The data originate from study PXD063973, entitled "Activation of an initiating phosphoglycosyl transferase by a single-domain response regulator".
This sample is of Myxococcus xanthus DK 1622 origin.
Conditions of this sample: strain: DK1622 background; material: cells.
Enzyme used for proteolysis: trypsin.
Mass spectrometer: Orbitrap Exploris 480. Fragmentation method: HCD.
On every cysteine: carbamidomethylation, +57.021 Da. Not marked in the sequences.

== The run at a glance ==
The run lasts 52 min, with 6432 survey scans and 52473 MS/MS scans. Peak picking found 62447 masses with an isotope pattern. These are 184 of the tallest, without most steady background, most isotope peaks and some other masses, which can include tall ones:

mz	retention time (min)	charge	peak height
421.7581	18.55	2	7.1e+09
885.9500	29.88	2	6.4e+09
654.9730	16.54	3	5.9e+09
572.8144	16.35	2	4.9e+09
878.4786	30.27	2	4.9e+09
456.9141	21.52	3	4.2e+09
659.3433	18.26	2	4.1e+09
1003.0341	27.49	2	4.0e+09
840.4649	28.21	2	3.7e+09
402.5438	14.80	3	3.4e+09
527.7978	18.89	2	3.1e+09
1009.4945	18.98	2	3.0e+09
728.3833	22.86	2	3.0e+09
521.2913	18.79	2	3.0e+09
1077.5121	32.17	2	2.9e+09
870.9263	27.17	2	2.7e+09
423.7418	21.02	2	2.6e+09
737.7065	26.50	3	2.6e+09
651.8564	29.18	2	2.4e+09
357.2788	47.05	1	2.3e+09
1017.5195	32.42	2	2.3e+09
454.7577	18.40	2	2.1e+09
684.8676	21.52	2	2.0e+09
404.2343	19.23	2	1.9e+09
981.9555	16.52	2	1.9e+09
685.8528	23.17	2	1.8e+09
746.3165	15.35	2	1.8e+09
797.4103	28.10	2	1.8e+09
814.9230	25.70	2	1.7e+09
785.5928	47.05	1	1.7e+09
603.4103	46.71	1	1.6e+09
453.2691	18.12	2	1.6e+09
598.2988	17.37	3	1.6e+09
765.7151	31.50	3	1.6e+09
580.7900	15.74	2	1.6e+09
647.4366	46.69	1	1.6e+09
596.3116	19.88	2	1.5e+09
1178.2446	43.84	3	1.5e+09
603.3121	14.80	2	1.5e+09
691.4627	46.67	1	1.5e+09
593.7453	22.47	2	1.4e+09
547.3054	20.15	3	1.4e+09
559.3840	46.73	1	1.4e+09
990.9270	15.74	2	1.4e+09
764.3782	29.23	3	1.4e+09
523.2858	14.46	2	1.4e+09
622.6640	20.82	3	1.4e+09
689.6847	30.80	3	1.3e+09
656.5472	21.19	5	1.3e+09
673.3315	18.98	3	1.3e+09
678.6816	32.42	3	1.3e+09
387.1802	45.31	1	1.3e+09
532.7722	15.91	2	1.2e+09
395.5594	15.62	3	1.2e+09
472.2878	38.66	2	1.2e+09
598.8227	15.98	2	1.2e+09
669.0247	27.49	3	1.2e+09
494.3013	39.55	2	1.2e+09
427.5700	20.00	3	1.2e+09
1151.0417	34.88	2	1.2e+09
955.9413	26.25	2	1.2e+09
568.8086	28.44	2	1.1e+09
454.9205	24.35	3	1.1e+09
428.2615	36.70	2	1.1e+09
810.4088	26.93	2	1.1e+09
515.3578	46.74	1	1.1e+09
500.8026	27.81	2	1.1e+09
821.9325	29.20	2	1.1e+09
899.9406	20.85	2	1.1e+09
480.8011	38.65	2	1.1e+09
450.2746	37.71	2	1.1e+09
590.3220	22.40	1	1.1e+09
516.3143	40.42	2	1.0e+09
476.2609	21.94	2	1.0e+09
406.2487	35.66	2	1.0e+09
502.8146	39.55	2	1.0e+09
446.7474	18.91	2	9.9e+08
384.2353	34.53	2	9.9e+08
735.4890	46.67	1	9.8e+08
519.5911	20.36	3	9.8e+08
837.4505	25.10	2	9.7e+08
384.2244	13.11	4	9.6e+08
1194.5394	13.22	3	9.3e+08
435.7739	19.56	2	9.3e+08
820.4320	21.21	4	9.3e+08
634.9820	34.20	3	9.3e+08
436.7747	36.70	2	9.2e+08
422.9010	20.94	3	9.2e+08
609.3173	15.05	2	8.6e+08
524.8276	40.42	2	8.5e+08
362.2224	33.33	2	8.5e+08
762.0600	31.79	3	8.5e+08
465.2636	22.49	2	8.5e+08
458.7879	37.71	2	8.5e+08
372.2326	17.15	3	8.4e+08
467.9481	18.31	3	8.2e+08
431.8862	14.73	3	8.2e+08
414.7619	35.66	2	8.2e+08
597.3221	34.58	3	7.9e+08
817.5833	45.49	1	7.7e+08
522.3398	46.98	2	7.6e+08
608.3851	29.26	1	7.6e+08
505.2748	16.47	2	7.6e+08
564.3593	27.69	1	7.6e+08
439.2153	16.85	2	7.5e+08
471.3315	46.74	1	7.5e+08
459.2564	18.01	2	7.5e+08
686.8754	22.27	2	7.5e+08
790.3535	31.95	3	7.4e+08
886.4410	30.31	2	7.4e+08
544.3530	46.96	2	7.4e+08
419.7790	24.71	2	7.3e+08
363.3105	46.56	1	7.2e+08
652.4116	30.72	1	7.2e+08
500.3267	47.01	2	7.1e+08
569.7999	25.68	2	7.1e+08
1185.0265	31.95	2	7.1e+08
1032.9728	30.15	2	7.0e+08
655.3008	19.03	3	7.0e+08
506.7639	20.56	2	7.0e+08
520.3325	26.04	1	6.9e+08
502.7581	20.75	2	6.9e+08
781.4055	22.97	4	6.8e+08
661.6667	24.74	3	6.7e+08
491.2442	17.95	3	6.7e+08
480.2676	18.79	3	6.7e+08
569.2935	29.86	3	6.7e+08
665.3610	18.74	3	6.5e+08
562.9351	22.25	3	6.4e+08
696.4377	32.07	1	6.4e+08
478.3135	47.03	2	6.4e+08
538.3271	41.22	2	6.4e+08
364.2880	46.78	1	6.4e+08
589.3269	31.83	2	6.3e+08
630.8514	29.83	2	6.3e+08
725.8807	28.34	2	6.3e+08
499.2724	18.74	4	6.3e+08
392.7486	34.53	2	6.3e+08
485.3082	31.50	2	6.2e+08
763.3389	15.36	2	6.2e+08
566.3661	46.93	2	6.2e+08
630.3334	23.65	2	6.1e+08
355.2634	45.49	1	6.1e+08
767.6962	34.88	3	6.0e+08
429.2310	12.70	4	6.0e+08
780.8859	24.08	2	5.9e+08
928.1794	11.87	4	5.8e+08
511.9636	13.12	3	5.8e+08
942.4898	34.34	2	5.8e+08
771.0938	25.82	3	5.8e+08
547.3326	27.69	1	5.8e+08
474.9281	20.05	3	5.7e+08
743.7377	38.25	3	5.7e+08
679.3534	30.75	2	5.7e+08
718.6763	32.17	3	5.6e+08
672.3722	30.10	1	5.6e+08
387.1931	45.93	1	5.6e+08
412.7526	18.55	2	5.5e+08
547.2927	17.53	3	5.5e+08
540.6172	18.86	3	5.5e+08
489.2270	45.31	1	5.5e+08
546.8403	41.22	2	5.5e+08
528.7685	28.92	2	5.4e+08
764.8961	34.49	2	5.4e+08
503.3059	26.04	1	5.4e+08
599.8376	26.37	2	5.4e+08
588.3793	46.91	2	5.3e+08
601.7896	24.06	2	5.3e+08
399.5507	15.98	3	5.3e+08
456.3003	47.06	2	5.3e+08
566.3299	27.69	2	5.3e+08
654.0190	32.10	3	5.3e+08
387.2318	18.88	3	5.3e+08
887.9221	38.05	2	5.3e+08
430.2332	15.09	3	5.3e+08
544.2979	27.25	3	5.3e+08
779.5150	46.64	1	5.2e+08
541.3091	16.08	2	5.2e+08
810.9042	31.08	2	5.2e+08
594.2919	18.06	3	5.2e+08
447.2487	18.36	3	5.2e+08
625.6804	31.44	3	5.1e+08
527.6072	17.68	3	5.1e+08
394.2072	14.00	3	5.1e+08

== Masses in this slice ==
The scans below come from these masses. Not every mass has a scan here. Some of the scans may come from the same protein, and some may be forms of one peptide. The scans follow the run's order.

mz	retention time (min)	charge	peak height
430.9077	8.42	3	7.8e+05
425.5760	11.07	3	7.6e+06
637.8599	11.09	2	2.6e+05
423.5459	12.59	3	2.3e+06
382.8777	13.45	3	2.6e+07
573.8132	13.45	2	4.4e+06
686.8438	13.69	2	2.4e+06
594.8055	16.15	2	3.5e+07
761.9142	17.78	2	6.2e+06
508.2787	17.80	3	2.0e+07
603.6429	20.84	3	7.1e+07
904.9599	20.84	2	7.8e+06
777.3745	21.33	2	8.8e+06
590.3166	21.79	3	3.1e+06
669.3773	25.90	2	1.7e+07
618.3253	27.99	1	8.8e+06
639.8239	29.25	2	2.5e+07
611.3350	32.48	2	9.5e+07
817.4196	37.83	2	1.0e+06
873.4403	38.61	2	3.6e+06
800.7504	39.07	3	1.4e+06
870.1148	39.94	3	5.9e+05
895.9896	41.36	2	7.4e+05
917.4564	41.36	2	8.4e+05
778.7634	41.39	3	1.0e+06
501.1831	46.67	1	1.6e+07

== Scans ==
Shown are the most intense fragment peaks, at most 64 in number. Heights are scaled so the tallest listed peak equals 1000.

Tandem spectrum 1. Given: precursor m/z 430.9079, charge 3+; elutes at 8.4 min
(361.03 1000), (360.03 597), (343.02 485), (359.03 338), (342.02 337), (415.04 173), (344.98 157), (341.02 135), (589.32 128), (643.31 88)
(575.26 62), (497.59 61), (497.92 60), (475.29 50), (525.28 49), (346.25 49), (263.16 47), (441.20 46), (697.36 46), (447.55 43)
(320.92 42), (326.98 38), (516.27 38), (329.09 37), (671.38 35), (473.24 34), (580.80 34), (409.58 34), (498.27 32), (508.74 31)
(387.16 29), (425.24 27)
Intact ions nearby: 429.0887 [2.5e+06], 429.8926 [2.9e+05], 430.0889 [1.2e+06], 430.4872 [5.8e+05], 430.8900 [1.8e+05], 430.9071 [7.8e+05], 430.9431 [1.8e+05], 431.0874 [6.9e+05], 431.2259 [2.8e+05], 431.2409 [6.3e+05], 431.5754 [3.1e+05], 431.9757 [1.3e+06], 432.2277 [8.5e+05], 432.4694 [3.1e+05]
Matched peaks:
- 346.25: y3
- 475.29: y4
- 589.32: y5
- 425.24: y7^2
- 473.24: b8^2
- 516.27: y9-18^2
- 580.80: y10-17^2
Proposed peptide: LKEAM(ox)LNEAKK
Probability: 0.90

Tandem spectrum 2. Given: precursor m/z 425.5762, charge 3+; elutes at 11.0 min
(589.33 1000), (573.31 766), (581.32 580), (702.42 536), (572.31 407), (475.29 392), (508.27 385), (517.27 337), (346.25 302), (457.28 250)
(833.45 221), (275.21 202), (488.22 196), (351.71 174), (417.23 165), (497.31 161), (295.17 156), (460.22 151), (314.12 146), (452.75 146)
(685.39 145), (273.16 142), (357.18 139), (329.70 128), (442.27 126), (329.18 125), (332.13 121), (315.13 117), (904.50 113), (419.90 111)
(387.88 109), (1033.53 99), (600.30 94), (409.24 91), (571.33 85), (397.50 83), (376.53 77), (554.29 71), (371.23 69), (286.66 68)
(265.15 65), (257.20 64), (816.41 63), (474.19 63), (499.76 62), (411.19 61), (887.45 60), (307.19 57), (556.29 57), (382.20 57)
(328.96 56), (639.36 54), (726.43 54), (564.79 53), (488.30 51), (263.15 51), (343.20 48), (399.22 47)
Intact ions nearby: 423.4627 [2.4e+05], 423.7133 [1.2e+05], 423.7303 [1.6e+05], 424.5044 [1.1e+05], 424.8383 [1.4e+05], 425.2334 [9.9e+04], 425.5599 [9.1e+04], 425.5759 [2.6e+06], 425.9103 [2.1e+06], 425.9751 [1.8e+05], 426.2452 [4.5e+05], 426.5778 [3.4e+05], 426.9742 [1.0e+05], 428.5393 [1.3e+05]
Relative to scan 1, the neutral mass is about 16.00 Da lighter. Recurring here: that scan's y3, y4 and y5. Moved by the same mass, divided by the ion's charge: that scan's y7^2 to 417.23.
Matched peaks:
- 275.21: y2
- 346.25: y3
- 475.29: y4
- 589.33: y5
- 295.17: y5^2
- 702.42: y6
- 351.71: y6^2
- 833.45: y7
- 417.23: y7^2
- 904.50: y8
- 452.75: y8^2
- 1033.53: y9
- 517.27: y9^2
- 581.32: y10^2
- 387.88: y10^3
- 371.23: b3
- 442.27: b4
- 573.31: b5
- 257.20: y2-18
- 457.28: y4-18
- 572.31: y5-17
- 286.66: y5-17^2
- 685.39: y6-17
- 343.20: y6-17^2
- 508.27: y9-18^2
- 556.29: b10-17^2
- 419.90: prec-17^3
- 314.12: EAM-18 internal
- 315.13: NEA internal
- 329.18: KEA internal
- 332.13: EAM internal
- 357.18: LNE internal
- 460.22: KEAM internal
- 488.22: MLNE internal
Proposed peptide: LKEAMLNEAKK
Probability: 0.99

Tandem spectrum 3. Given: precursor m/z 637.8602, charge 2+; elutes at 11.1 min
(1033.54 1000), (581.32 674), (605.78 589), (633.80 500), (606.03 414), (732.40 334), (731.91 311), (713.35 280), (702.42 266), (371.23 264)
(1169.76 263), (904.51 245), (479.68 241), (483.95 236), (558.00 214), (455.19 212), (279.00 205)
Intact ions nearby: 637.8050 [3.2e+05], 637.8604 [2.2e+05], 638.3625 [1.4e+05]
Same neutral mass as scan 2, in a different charge state and at about the same time. The peaks in common include that scan's b3, y6, y8, y9 and y10^2.
Matched peaks:
- 702.42: y6
- 904.51: y8
- 1033.54: y9
- 581.32: y10^2
- 371.23: b3
Proposed peptide: LKEAMLNEAKK
Probability: 0.90

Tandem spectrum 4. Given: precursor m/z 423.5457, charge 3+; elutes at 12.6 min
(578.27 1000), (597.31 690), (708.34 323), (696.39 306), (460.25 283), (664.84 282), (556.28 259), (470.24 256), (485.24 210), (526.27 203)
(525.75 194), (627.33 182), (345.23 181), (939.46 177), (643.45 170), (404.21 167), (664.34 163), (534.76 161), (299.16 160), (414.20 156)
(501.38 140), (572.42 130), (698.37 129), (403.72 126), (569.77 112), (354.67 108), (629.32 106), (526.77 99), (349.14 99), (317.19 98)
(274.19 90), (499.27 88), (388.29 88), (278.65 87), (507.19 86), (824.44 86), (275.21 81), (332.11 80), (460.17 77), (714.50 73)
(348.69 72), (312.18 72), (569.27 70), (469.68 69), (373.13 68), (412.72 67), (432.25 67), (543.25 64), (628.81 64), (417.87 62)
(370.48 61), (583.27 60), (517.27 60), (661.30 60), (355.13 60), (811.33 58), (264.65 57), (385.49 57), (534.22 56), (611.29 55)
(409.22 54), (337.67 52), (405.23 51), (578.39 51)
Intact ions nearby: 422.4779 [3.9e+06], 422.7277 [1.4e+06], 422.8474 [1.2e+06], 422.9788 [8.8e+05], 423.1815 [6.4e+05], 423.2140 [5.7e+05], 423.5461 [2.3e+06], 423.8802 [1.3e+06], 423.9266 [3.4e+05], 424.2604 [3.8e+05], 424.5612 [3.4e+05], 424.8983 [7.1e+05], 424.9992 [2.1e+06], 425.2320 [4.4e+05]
Matched peaks:
- 274.19: y2
- 345.23: y3
- 460.25: y4
- 597.31: y5
- 299.16: y5^2
- 696.39: y6
- 348.69: y6^2
- 824.44: y7
- 412.72: y7^2
- 939.46: y8
- 470.24: y8^2
- 534.76: y9^2
- 578.27: y10^2
- 403.72: y7-18^2
- 404.21: y7-17^2
- 525.75: y9-18^2
- 569.27: y10-18^2
- 569.77: y10-17^2
- 417.87: prec-17^3
- 332.11: SED internal
- 355.13: EDQ-18 internal
- 373.13: EDQ internal
- 460.17: SEDQ internal
Proposed peptide: LSEDQVHDAVR
Probability: 0.99

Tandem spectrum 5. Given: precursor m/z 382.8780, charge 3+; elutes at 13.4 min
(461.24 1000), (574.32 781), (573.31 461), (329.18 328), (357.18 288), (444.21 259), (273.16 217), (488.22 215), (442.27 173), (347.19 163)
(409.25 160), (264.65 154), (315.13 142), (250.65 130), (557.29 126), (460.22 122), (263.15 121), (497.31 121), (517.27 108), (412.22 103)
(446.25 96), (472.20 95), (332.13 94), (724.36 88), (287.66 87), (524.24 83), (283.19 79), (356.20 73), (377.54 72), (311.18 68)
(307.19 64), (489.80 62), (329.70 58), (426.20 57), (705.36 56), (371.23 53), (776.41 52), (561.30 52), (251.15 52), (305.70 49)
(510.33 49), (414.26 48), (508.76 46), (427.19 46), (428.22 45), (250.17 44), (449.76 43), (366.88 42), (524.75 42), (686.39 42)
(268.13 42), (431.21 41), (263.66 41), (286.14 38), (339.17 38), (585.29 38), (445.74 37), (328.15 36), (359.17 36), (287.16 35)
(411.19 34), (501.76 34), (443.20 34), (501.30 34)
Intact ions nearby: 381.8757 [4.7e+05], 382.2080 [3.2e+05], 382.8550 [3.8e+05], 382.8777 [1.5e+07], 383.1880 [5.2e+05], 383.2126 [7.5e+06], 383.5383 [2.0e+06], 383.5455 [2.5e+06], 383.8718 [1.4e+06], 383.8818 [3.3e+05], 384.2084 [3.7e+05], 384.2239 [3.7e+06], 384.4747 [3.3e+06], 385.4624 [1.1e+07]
Compared with scan 3, the neutral mass is about 128.09 Da lighter. The peaks in common include that scan's b3. Shifted by that mass, divided by the ion's charge: scan 3's y6 to 574.32 (y5 here), y8 to 776.41 (y7 here), y10^2 to 517.27 (y9^2 here).
Matched peaks:
- 347.19: y3
- 461.24: y4
- 574.32: y5
- 287.66: y5^2
- 705.36: y6
- 776.41: y7
- 517.27: y9^2
- 371.23: b3
- 442.27: b4
- 573.31: b5
- 287.16: b5^2
- 686.39: b6
- 329.18: y3-18
- 444.21: y4-17
- 557.29: y5-17
- 508.76: y9-17^2
- 315.13: NEA internal
- 332.13: EAM internal
- 339.17: LNE-18 internal
- 357.18: LNE internal
- 359.17: MLN internal
- 428.22: LNEA internal
- 460.22: KEAM internal
- 488.22: MLNE internal
Proposed peptide: LKEAMLNEAK
Probability: 0.99

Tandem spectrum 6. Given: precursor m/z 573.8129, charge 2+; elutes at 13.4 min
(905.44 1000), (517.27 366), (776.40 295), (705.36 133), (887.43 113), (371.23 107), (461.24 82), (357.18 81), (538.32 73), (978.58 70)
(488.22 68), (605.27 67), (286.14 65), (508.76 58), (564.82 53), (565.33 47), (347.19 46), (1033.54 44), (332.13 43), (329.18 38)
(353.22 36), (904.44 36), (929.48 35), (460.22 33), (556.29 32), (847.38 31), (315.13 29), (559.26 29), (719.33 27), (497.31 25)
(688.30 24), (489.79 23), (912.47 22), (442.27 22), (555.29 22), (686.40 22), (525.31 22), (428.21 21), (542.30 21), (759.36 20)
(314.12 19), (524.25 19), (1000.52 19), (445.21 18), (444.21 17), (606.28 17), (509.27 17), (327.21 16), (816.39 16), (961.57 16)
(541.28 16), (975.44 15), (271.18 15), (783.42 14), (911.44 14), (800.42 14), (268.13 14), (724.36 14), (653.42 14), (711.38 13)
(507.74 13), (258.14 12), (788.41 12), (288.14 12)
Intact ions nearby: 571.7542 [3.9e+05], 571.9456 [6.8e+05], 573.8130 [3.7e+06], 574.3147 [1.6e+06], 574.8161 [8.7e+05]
The same neutral mass as scan 5, at another charge and at about the same time. Shared peaks include that scan's b3, b4, b6, y3, y4, y6, y7 and y9^2.
Matched peaks:
- 347.19: y3
- 461.24: y4
- 705.36: y6
- 776.40: y7
- 905.44: y8
- 1033.54: y9
- 517.27: y9^2
- 371.23: b3
- 442.27: b4
- 686.40: b6
- 929.48: b8
- 1000.52: b9
- 329.18: y3-18
- 444.21: y4-17
- 887.43: y8-18
- 508.76: y9-17^2
- 353.22: b3-18
- 555.29: b5-18
- 783.42: b7-17
- 564.82: prec-18^2
- 258.14: KE internal
- 314.12: EAM-18 internal
- 315.13: NEA internal
- 332.13: EAM internal
- 357.18: LNE internal
- 428.21: LNEA internal
- 445.21: EAML internal
- 460.22: KEAM internal
- 488.22: MLNE internal
Proposed peptide: LKEAMLNEAK
Probability: 0.99

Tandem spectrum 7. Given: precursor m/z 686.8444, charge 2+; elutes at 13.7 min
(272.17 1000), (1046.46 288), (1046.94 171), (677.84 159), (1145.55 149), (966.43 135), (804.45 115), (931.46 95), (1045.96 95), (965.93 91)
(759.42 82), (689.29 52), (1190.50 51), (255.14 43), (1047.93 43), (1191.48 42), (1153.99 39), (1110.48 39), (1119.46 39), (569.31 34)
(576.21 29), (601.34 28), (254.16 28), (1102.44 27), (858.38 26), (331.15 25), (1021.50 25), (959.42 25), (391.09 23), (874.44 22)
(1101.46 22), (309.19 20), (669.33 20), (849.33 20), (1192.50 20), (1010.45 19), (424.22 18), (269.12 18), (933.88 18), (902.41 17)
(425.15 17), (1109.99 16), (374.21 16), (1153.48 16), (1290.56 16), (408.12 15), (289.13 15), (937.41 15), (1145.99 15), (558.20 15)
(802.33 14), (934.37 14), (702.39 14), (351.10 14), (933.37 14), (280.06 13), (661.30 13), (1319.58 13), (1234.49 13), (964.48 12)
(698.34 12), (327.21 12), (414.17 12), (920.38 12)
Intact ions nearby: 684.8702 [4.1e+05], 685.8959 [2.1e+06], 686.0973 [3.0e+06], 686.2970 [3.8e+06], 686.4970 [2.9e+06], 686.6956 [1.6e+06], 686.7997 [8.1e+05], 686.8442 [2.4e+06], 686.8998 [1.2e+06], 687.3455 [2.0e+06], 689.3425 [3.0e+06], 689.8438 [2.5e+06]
Matched peaks:
- 374.21: y3
- 601.34: y5
- 702.39: y6
- 759.42: y7
- 874.44: y8
- 931.46: y9
- 1145.55: y11
- 327.21: b3
- 309.19: b3-18
- 424.22: b4-18
- 677.84: prec-18^2
Proposed peptide: QVVDGDGTNLQAR
Probability: 0.99
Looks chimeric with: DDCKGLCSQCGANRNEVACTCETRPVDPR, charge 5, m/z 685.90; its peaks: y2 272.17, b3 391.09, b5 576.21, b6 689.29, b7 849.33

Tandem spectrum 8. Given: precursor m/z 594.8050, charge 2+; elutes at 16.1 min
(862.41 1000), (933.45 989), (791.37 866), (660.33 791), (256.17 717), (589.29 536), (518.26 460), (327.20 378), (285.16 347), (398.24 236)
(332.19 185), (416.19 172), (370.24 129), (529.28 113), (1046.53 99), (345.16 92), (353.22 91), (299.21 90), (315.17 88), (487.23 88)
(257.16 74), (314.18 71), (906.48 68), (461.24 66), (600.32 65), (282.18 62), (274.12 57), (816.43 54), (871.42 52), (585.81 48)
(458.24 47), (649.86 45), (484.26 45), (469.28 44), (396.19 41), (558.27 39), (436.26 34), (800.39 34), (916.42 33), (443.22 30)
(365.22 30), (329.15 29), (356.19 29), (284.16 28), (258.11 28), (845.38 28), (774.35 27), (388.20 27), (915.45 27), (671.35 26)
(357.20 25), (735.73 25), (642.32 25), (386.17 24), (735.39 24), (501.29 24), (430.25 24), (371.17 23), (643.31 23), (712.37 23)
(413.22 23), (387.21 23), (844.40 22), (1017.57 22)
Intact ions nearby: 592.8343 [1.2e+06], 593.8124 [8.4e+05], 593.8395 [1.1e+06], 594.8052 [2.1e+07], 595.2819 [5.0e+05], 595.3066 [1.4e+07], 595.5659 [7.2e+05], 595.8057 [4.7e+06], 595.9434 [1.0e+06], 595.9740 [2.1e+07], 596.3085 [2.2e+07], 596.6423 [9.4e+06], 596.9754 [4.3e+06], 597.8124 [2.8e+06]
Matched peaks: none made
Proposed peptide: no confident match

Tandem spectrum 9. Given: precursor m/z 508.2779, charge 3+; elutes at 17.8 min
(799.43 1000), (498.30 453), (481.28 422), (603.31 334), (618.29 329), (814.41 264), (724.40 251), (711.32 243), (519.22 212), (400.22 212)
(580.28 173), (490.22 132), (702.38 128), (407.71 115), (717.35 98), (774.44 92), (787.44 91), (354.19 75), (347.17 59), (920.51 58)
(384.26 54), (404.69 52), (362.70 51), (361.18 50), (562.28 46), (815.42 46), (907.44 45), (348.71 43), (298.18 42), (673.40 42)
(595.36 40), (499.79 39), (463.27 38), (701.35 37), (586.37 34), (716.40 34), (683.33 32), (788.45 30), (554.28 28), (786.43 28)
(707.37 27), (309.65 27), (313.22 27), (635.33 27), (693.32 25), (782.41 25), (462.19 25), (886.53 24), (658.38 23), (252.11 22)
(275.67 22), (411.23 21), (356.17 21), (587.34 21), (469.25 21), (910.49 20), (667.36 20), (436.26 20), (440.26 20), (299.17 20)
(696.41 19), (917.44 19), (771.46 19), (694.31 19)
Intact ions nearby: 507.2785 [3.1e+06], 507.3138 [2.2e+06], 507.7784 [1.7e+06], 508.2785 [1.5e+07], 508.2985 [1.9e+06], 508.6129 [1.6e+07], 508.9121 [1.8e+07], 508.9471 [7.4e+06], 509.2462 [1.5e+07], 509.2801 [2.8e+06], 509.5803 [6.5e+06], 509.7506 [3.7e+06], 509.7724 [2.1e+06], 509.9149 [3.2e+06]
Matched peaks:
- 361.18: y3
- 490.22: y4
- 603.31: y5
- 702.38: y6
- 799.43: y7
- 400.22: y7^2
- 313.22: b3
- 384.26: b4
- 498.30: b5
- 595.36: b6
- 298.18: b6^2
- 724.40: b7
- 362.70: b7^2
- 411.23: b8^2
- 920.51: b9
- 782.41: y7-17
- 481.28: b5-17
- 707.37: b7-17
- 354.19: b7-17^2
- 696.41: a7
- 299.17: LAN internal
- 554.28: PVIED internal
Proposed peptide: KALANPEPVIEDAR
Probability: 0.99
Looks chimeric with: GHGISQMPVVGDDGR, charge 3, m/z 508.91; its peaks: b3 252.11, y3 347.17, y4 462.19, y5 519.22, b6 580.28, y6 618.29, b7 711.32, y7 717.35, y8 814.41, b9 907.44

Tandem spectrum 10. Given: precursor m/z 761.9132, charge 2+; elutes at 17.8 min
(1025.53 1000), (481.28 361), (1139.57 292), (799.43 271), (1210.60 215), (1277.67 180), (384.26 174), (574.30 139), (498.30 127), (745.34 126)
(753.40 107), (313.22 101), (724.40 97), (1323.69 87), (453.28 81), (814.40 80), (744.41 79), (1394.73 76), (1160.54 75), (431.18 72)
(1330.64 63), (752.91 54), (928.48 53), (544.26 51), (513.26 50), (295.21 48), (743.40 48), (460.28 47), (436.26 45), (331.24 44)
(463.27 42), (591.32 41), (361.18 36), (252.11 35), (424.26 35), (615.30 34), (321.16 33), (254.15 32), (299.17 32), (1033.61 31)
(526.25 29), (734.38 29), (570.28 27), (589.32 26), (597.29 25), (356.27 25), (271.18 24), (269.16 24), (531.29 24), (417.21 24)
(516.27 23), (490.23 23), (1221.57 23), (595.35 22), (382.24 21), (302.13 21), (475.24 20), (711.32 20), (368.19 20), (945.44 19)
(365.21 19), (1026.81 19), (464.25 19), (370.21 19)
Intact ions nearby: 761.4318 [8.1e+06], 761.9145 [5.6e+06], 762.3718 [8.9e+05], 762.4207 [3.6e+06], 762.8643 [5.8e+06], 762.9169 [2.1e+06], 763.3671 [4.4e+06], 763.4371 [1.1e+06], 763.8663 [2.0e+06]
The same neutral mass as scan 9, at another charge and at about the same time. The peaks in common include that scan's b3, b4, b5, b6, b7, y3, y4 and y7.
Matched peaks:
- 361.18: y3
- 490.23: y4
- 799.43: y7
- 928.48: y8
- 1025.53: y9
- 513.26: y9^2
- 1139.57: y10
- 570.28: y10^2
- 1210.60: y11
- 1323.69: y12
- 1394.73: y13
- 313.22: b3
- 384.26: b4
- 498.30: b5
- 595.35: b6
- 724.40: b7
- 1033.61: b10
- 1277.67: b12
- 597.29: y11-17^2
- 295.21: b3-18
- 481.28: b5-17
- 356.27: a4
- 752.91: prec-18^2
- 753.40: prec-17^2
- 299.17: LAN internal
- 370.21: ALAN internal
Proposed peptide: KALANPEPVIEDAR
Probability: 0.99
Looks chimeric with: GHGISQMPVVGDDGR, charge 2, m/z 762.87; its peaks: b3 252.11, b7 711.32, y8 814.40, y9 945.44, y13 1330.64

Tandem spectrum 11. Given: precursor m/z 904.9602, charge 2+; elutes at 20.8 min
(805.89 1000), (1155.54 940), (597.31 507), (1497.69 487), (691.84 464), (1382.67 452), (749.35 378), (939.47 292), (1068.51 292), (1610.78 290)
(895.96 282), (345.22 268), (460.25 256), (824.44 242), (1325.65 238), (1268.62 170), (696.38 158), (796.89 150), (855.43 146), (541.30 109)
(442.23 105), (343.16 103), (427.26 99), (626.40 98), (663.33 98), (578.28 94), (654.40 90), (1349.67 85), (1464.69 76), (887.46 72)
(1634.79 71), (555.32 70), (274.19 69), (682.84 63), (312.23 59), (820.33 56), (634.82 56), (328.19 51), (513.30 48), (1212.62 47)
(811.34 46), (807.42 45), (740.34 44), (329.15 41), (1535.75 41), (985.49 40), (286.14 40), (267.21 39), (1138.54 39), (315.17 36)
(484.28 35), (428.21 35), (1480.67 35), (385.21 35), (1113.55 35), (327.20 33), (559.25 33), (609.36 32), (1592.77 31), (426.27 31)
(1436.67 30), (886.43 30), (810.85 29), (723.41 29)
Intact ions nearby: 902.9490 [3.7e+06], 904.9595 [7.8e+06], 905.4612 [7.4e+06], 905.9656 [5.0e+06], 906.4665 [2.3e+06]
Compared with scan 4, the neutral mass is about 540.29 Da heavier. The peaks in common include that scan's y2, y3, y4, y5, y6, y7, y8 and y10^2.
Matched peaks:
- 274.19: y2
- 345.22: y3
- 460.25: y4
- 597.31: y5
- 696.38: y6
- 824.44: y7
- 939.47: y8
- 1068.51: y9
- 1155.54: y10
- 578.28: y10^2
- 1268.62: y11
- 634.82: y11^2
- 1325.65: y12
- 663.33: y12^2
- 1382.67: y13
- 691.84: y13^2
- 1497.69: y14
- 749.35: y14^2
- 1610.78: y15
- 805.89: y15^2
- 855.43: y16^2
- 312.23: b3
- 427.26: b4
- 484.28: b5
- 541.30: b6
- 985.49: b10
- 1113.55: b11
- 1212.62: b12
- 1349.67: b13
- 1464.69: b14
- 1634.79: b16
- 807.42: y7-17
- 682.84: y13-18^2
- 1480.67: y14-17
- 740.34: y14-18^2
- 1592.77: y15-18
- 796.89: y15-18^2
- 513.30: a6
- 895.96: prec-18^2
- 286.14: LDG internal
- 315.17: GGLS internal
- 328.19: VLD internal
- 343.16: DQV internal
- 385.21: VLDG internal
Proposed peptide: VVLDGGLSEDQVHDAVR
Probability: 0.99

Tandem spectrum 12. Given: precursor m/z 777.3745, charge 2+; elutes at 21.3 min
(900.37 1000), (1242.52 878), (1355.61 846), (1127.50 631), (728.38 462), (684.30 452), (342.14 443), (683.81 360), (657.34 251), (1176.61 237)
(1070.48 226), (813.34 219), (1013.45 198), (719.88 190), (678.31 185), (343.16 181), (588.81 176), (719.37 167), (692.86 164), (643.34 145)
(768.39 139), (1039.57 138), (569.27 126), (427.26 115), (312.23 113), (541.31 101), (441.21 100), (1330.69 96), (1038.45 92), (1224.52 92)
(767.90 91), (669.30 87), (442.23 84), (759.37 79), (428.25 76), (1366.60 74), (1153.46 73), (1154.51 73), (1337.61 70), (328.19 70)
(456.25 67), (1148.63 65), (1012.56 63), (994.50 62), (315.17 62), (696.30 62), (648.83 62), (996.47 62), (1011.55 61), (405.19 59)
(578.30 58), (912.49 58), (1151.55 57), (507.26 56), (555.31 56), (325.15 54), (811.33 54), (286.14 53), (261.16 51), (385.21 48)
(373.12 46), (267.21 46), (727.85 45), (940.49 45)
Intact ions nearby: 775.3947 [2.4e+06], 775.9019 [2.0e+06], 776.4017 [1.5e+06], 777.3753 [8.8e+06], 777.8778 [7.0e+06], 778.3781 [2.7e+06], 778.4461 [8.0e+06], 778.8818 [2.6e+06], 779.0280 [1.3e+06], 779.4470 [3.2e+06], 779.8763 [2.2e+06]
Compared with scan 11, the neutral mass is about 255.17 Da lighter. The peaks in common include scan 11's b3 and b4. Moved by the same mass: scan 11's y5 to 342.14 (y3 here), y6 to 441.21 (y4 here), y7 to 569.27 (y5 here), y8 to 684.30 (y6 here), y9 to 813.34 (y7 here).
Matched peaks:
- 342.14: y3
- 441.21: y4
- 569.27: y5
- 684.30: y6
- 813.34: y7
- 900.37: y8
- 1013.45: y9
- 1070.48: y10
- 1127.50: y11
- 1242.52: y12
- 1355.61: y13
- 678.31: y13^2
- 727.85: y14^2
- 312.23: b3
- 427.26: b4
- 1224.52: y12-18
- 1337.61: y13-18
- 669.30: y13-18^2
- 286.14: LDG internal
- 315.17: GGLS internal
- 328.19: VLD internal
- 343.16: DQV internal
- 385.21: VLDG internal
Proposed peptide: VVLDGGLSEDQVHDA
Probability: 0.99

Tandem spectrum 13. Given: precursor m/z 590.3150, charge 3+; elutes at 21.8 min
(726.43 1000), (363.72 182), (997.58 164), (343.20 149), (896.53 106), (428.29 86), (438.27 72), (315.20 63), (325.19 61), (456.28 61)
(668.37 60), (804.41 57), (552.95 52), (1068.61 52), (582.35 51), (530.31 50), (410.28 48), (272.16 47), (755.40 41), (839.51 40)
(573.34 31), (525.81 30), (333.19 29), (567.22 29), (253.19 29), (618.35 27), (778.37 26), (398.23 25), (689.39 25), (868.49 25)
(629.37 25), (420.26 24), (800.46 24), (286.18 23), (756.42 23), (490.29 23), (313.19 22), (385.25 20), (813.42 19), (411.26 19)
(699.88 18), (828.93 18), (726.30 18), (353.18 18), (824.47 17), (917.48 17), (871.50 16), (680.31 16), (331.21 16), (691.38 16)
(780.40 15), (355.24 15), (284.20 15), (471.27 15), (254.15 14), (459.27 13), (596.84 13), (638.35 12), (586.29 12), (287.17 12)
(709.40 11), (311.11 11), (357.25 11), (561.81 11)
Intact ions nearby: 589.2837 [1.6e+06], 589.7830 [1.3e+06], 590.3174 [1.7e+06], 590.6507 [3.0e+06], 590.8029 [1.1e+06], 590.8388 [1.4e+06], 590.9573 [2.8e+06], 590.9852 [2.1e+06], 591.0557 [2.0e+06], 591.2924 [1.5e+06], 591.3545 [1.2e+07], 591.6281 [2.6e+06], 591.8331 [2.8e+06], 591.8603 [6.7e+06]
Matched peaks:
- 573.34: y5
- 287.17: y5^2
- 800.46: y8
- 871.50: y9
- 561.81: y11^2
- 618.35: y12^2
- 699.88: y13^2
- 756.42: y14^2
- 353.18: b3-18
- 343.20: a3
- 325.19: GVAP internal
Proposed peptide: EQLYLNHAGVAPTSLR
Probability: 0.90
Looks chimeric with: YM(ox)QQLSSLDAETLQK, charge 3, m/z 590.96; its peaks: b2 311.11, b4 567.22, b5 680.31, y6 689.39, y7 804.41

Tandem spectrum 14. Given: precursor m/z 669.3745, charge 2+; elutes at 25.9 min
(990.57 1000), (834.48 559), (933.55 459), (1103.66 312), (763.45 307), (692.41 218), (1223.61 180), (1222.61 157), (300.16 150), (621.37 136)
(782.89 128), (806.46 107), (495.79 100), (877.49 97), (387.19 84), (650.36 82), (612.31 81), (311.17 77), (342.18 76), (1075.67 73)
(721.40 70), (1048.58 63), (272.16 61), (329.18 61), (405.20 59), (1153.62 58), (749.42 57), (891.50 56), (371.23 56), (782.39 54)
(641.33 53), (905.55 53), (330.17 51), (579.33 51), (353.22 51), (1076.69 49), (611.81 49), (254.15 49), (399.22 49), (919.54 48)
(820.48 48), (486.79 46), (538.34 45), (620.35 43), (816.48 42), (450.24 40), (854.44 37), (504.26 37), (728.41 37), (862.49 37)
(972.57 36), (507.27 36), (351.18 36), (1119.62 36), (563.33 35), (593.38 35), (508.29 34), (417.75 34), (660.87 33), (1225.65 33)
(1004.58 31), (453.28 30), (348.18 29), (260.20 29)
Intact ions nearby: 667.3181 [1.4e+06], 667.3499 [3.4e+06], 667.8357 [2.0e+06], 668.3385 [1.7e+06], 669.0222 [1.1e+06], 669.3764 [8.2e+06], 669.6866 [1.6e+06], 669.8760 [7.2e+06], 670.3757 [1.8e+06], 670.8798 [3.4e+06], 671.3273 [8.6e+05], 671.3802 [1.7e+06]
Matched peaks:
- 348.18: y3
- 405.20: y4
- 504.26: y5
- 854.44: y9
- 1153.62: y12
- 272.16: b3
- 371.23: b4
- 621.37: b6
- 692.41: b7
- 763.45: b8
- 834.48: b9
- 417.75: b9^2
- 933.55: b10
- 990.57: b11
- 495.79: b11^2
- 1103.66: b12
- 330.17: y3-18
- 387.19: y4-18
- 1048.58: y11-18
- 254.15: b3-18
- 353.22: b4-18
- 816.48: b9-18
- 972.57: b11-18
- 486.79: b11-18^2
- 593.38: a6
- 905.55: a10
- 1075.67: a12
- 660.87: prec-17^2
- 300.16: GLE internal
- 351.18: HAAA internal
- 399.22: VGLE internal
Proposed peptide: IASVIHAAAVGLES
Probability: 0.99

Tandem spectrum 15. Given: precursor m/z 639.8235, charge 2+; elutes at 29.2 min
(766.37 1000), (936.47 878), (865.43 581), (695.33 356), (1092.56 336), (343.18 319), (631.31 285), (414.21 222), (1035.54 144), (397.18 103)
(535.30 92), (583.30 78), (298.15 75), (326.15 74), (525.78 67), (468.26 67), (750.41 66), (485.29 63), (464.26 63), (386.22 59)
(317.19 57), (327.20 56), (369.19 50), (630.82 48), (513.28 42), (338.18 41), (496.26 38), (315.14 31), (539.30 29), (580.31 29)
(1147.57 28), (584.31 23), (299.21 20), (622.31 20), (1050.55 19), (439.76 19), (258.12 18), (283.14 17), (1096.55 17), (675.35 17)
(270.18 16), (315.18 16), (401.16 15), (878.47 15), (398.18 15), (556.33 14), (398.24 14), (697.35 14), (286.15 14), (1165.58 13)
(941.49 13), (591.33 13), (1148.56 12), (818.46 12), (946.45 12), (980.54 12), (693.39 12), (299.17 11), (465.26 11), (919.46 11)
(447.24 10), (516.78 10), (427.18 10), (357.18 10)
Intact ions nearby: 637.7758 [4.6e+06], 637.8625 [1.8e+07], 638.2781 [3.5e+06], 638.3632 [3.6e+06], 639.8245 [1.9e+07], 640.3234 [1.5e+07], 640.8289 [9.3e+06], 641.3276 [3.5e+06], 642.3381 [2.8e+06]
Matched peaks:
- 317.19: y3
- 464.26: y4
- 535.30: y5
- 695.33: y6
- 766.37: y7
- 865.43: y8
- 936.47: y9
- 1035.54: y10
- 1092.56: y11
- 343.18: b3
- 414.21: b4
- 513.28: b5
- 584.31: b6
- 447.24: y4-17
- 315.18: a3
- 386.22: a4
- 556.33: a6
- 630.82: prec-18^2
- 631.31: prec-17^2
- 270.18: VAV internal
- 327.20: GVAV internal
Proposed peptide: WGVAVACAFAAR
Probability: 0.99

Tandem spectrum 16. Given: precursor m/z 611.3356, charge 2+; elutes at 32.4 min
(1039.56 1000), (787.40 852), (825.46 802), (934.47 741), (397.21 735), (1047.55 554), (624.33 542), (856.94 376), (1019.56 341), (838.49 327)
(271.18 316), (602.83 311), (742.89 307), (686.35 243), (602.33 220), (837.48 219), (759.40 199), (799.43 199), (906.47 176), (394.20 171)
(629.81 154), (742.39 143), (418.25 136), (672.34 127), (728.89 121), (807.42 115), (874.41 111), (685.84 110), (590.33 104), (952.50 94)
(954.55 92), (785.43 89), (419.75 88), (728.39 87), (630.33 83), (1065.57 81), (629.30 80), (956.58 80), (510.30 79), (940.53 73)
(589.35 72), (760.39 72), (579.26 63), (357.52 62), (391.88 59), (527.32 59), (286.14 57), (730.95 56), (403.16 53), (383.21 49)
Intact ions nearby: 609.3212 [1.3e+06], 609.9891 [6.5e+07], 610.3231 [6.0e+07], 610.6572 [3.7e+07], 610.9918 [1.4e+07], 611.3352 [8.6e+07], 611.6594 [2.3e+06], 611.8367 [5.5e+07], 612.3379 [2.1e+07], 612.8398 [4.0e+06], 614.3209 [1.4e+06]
Matched peaks: none made
Proposed peptide: unidentified

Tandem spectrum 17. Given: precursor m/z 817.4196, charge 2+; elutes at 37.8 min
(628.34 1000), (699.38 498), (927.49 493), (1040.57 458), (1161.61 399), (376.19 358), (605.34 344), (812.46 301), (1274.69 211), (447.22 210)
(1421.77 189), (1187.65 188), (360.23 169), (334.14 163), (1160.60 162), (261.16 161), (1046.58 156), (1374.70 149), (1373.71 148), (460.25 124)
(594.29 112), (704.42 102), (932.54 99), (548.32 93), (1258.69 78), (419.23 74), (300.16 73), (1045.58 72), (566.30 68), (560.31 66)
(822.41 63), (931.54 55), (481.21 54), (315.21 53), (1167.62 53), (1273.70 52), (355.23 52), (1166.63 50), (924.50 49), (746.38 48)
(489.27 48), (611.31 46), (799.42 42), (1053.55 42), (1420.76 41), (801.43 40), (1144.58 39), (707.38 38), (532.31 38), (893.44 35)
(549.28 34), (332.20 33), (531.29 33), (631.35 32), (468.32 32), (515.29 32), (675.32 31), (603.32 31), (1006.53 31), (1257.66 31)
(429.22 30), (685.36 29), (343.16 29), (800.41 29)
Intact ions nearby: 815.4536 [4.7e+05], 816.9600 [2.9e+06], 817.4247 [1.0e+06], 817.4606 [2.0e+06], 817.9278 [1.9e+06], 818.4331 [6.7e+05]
Matched peaks: none made
Proposed peptide: no confident match

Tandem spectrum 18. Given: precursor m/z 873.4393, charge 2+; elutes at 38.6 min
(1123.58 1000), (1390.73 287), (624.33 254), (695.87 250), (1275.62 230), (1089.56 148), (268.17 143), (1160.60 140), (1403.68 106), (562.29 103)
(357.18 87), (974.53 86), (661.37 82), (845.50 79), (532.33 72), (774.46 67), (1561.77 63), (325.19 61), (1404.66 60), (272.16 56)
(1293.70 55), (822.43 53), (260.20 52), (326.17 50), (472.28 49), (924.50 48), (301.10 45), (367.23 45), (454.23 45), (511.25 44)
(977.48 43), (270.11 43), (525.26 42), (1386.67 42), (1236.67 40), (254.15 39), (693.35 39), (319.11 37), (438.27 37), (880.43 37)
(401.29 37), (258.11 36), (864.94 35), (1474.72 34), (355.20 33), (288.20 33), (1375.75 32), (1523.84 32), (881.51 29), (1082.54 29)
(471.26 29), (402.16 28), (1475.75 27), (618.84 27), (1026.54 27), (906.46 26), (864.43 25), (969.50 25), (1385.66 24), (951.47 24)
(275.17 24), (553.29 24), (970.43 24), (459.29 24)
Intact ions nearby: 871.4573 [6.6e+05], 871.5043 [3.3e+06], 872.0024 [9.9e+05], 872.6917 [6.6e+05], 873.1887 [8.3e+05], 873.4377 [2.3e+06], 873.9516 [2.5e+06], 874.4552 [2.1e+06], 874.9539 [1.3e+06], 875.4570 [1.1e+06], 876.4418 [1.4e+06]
Matched peaks:
- 288.20: y2
- 401.29: y3
- 532.33: y4
- 661.37: y5
- 774.46: y6
- 845.50: y7
- 974.53: y8
- 1089.56: y9
- 1160.60: y10
- 1275.62: y11
- 1403.68: y12
- 1474.72: y13
- 1561.77: y14
- 272.16: b3
- 471.26: b5
- 1385.66: y12-18
- 1386.67: y12-17
- 693.35: y12-18^2
- 254.15: b3-18
- 325.19: b4-18
- 454.23: b5-17
- 864.43: prec-18^2
- 402.16: SAQD internal
Proposed peptide: LASAQDADEALEMLLR
Probability: 0.99
Looks chimeric with: VAADPGLPGFFESLAGAK, charge 2, m/z 873.95; its peaks: y3 275.17, b4 357.18, y5 459.29, b6 511.25, b7 624.33, y8 822.43, y9 969.50, y11 1123.58, y12 1236.67, y14 1390.73

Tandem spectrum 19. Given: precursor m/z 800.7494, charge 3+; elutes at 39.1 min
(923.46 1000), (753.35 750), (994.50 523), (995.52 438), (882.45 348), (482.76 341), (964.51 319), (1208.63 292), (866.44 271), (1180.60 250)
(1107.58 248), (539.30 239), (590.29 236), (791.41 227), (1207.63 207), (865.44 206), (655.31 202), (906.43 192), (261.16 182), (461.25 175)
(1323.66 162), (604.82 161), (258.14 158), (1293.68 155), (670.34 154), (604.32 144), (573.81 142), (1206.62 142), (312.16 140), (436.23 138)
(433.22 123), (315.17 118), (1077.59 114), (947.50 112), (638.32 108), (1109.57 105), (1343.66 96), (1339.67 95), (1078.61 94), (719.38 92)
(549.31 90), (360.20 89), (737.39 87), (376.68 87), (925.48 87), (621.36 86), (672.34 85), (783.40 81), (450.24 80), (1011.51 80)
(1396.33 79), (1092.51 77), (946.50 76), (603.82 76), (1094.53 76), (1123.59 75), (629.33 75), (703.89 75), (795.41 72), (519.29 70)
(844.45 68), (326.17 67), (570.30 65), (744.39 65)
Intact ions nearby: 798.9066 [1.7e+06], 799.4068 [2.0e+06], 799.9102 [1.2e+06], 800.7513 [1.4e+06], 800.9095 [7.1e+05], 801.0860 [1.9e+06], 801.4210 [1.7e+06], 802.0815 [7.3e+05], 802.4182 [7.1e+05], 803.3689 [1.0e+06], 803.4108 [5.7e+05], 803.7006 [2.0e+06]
Matched peaks:
- 360.20: y3
- 461.25: y4
- 590.29: y5
- 753.35: y6
- 866.44: y7
- 923.46: y8
- 994.50: y9
- 1107.58: y10
- 1323.66: y12
- 315.17: b3
- 655.31: b6
- 865.44: b8
- 964.51: b9
- 1077.59: b10
- 906.43: y8-17
- 946.50: b9-18
Proposed peptide: QVSPNEPLVLSELAGIYETQGR
Probability: 0.99

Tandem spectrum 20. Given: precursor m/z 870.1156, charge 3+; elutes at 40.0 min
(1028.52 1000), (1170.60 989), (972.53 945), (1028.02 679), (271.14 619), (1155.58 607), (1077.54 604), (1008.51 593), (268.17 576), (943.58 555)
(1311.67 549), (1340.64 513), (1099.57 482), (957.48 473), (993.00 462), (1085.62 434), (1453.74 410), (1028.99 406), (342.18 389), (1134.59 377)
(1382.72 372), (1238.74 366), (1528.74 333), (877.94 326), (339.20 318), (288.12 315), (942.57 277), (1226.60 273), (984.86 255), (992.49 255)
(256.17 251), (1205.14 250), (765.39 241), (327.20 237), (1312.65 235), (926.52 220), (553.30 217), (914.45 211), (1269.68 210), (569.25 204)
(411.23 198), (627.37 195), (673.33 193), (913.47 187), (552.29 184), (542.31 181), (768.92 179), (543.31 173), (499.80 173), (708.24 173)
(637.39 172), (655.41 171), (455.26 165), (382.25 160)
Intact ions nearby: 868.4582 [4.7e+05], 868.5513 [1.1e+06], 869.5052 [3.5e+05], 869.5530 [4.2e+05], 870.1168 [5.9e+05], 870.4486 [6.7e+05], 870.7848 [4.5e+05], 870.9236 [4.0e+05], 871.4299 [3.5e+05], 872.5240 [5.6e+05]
Matched peaks:
- 1311.67: y11
- 1453.74: y13
- 877.94: y16^2
- 913.47: y17^2
- 992.49: y19^2
- 1028.02: y20^2
- 1077.54: y21^2
- 1205.14: y24^2
- 271.14: b3
- 342.18: b4
- 455.26: b5
- 256.17: AAI internal
- 993.00: y19^2+i
- 1028.52: y20^2+i
Proposed peptide: AQAAIVAASAGMLAAGMLNHDLNLER
Probability: 0.90

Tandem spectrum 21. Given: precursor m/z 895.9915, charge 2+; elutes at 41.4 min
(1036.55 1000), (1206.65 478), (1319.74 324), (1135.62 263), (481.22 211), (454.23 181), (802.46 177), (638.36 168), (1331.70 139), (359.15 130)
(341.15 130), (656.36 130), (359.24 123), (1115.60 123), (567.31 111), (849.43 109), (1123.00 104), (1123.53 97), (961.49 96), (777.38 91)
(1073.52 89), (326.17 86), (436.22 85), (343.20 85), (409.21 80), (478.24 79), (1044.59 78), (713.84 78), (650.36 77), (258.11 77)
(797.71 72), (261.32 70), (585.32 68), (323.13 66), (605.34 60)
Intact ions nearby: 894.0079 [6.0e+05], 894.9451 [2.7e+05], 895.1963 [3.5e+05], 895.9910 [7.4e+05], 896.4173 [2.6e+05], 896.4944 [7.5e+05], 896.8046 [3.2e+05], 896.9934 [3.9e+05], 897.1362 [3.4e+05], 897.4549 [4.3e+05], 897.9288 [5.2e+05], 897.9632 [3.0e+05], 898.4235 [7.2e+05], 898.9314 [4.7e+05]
Matched peaks:
- 436.22: y4
- 650.36: y6
- 1036.55: y10
- 1135.62: y11
- 1206.65: y12
- 1319.74: y13
- 258.11: b3
- 359.15: b4
- 585.32: b6
- 656.36: b7
- 341.15: b4-18
- 454.23: b5-18
- 567.31: b6-18
- 638.36: b7-18
- 343.20: GATL internal
Proposed peptide: EGATLLAVPAAFTLMTGK
Probability: 0.90

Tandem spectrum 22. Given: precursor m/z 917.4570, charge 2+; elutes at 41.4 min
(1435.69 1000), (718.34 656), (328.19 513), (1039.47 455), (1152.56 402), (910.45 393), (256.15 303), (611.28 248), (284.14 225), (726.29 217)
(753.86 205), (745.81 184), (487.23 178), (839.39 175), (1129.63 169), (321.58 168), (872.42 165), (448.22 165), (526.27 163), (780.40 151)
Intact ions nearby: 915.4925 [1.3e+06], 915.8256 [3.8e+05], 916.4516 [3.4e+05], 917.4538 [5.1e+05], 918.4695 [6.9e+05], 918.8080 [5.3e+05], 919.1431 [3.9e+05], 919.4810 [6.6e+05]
Matched peaks:
- 448.22: y4
- 611.28: y5
- 726.29: y6
- 839.39: y7
- 1039.47: y9
- 1152.56: y10
- 1435.69: y12
- 718.34: y12^2
- 753.86: y13^2
- 328.19: b3
- 256.15: PW-28 internal
- 284.14: PW internal
Proposed peptide: VDLAPWLEALDYSADR
Probability: 0.50
Could also be: VDLAPWLEAIDYSADR, probability 0.50

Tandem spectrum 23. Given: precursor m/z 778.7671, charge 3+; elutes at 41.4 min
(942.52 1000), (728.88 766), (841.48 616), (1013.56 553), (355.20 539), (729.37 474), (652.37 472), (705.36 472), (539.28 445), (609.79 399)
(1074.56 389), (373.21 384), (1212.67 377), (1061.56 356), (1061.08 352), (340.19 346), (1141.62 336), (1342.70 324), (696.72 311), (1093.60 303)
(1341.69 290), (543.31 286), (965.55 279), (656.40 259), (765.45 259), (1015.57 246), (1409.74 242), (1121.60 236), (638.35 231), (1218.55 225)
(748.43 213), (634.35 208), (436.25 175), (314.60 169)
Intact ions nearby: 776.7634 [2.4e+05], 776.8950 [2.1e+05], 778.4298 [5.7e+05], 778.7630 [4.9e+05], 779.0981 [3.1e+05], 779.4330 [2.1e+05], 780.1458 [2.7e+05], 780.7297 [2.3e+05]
Matched peaks:
- 373.21: y3
- 543.31: y5
- 656.40: y6
- 841.48: y8
- 942.52: y9
- 1013.56: y10
- 1141.62: y11
- 1212.67: y12
- 1341.69: y13
- 638.35: b6
- 1121.60: b10
- 355.20: y3-18
- 340.19: LPE internal
- 539.28: PELAQ internal
- 652.37: PELAQL internal
- 1342.70: y13+i
Proposed peptide: NLPELAQLLEAQATGQLAVEPK via the M+1 peak
Probability: 0.90

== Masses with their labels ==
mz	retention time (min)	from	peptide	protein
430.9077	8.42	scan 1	LKEAM(ox)LNEAKK	ahpD
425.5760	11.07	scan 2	LKEAMLNEAKK	ahpD
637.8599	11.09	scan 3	LKEAMLNEAKK	ahpD
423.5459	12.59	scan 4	LSEDQVHDAVR	ahpD
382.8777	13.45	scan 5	LKEAMLNEAK	ahpD
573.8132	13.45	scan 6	LKEAMLNEAK	ahpD
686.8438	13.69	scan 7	QVVDGDGTNLQAR	Tetratricopeptide repeat protein (Q1D6T8)
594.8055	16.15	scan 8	not assigned	-
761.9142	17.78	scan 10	KALANPEPVIEDAR	ahpD
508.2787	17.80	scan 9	KALANPEPVIEDAR	ahpD
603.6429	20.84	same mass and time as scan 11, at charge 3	VVLDGGLSEDQVHDAVR	ahpD
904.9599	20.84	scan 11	VVLDGGLSEDQVHDAVR	ahpD
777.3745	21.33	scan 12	VVLDGGLSEDQVHDA	ahpD
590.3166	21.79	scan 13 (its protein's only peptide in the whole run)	EQLYLNHAGVAPTSLR	Aminotransferase, class V (Q1DC01) (rests on one peptide)
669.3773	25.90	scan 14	IASVIHAAAVGLES	ahpD
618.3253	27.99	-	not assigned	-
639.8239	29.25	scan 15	WGVAVACAFAAR	ahpD
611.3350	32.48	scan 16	not assigned	-
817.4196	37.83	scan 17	not assigned	-
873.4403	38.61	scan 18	LASAQDADEALEMLLR	Tetratricopeptide repeat protein (Q1D6T8)
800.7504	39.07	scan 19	QVSPNEPLVLSELAGIYETQGR	Tetratricopeptide repeat protein (Q1D6T8)
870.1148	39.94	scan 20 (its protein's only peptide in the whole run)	AQAAIVAASAGMLAAGMLNHDLNLER	Pyridine nucleotide-disulphide oxidoreductase domain protein (Q1DF59) (rests on one peptide)
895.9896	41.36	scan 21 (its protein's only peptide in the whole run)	EGATLLAVPAAFTLMTGK	Hydrolase, carbon-nitrogen family (Q1DAN0) (rests on one peptide)
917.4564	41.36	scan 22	VDLAPWLEALDYSADR (I or L uncertain)	Tetratricopeptide repeat protein (Q1D6T8)
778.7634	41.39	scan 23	NLPELAQLLEAQATGQLAVEPK via the M+1 peak	Tetratricopeptide repeat protein (Q1D6T8)
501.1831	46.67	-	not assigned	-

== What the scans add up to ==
- Scans 1, 2, 3, 4, 5, 6, 9, 10, 11, 12, 14 and 15: 8 peptides of Alkyl hydroperoxide reductase AhpD (ahpD, Q1DC08). These scans cover residues 37-48, 52-75 and 144-174 of its 174 residues.
- Scans 7, 18, 19, 22 and 23: 5 peptides of Tetratricopeptide repeat protein (MXAN_3438, Q1D6T8). These scans cover residues 319-340, 924-939, 1275-1296, 1325-1337 and 1610-1625 of its 1692 residues.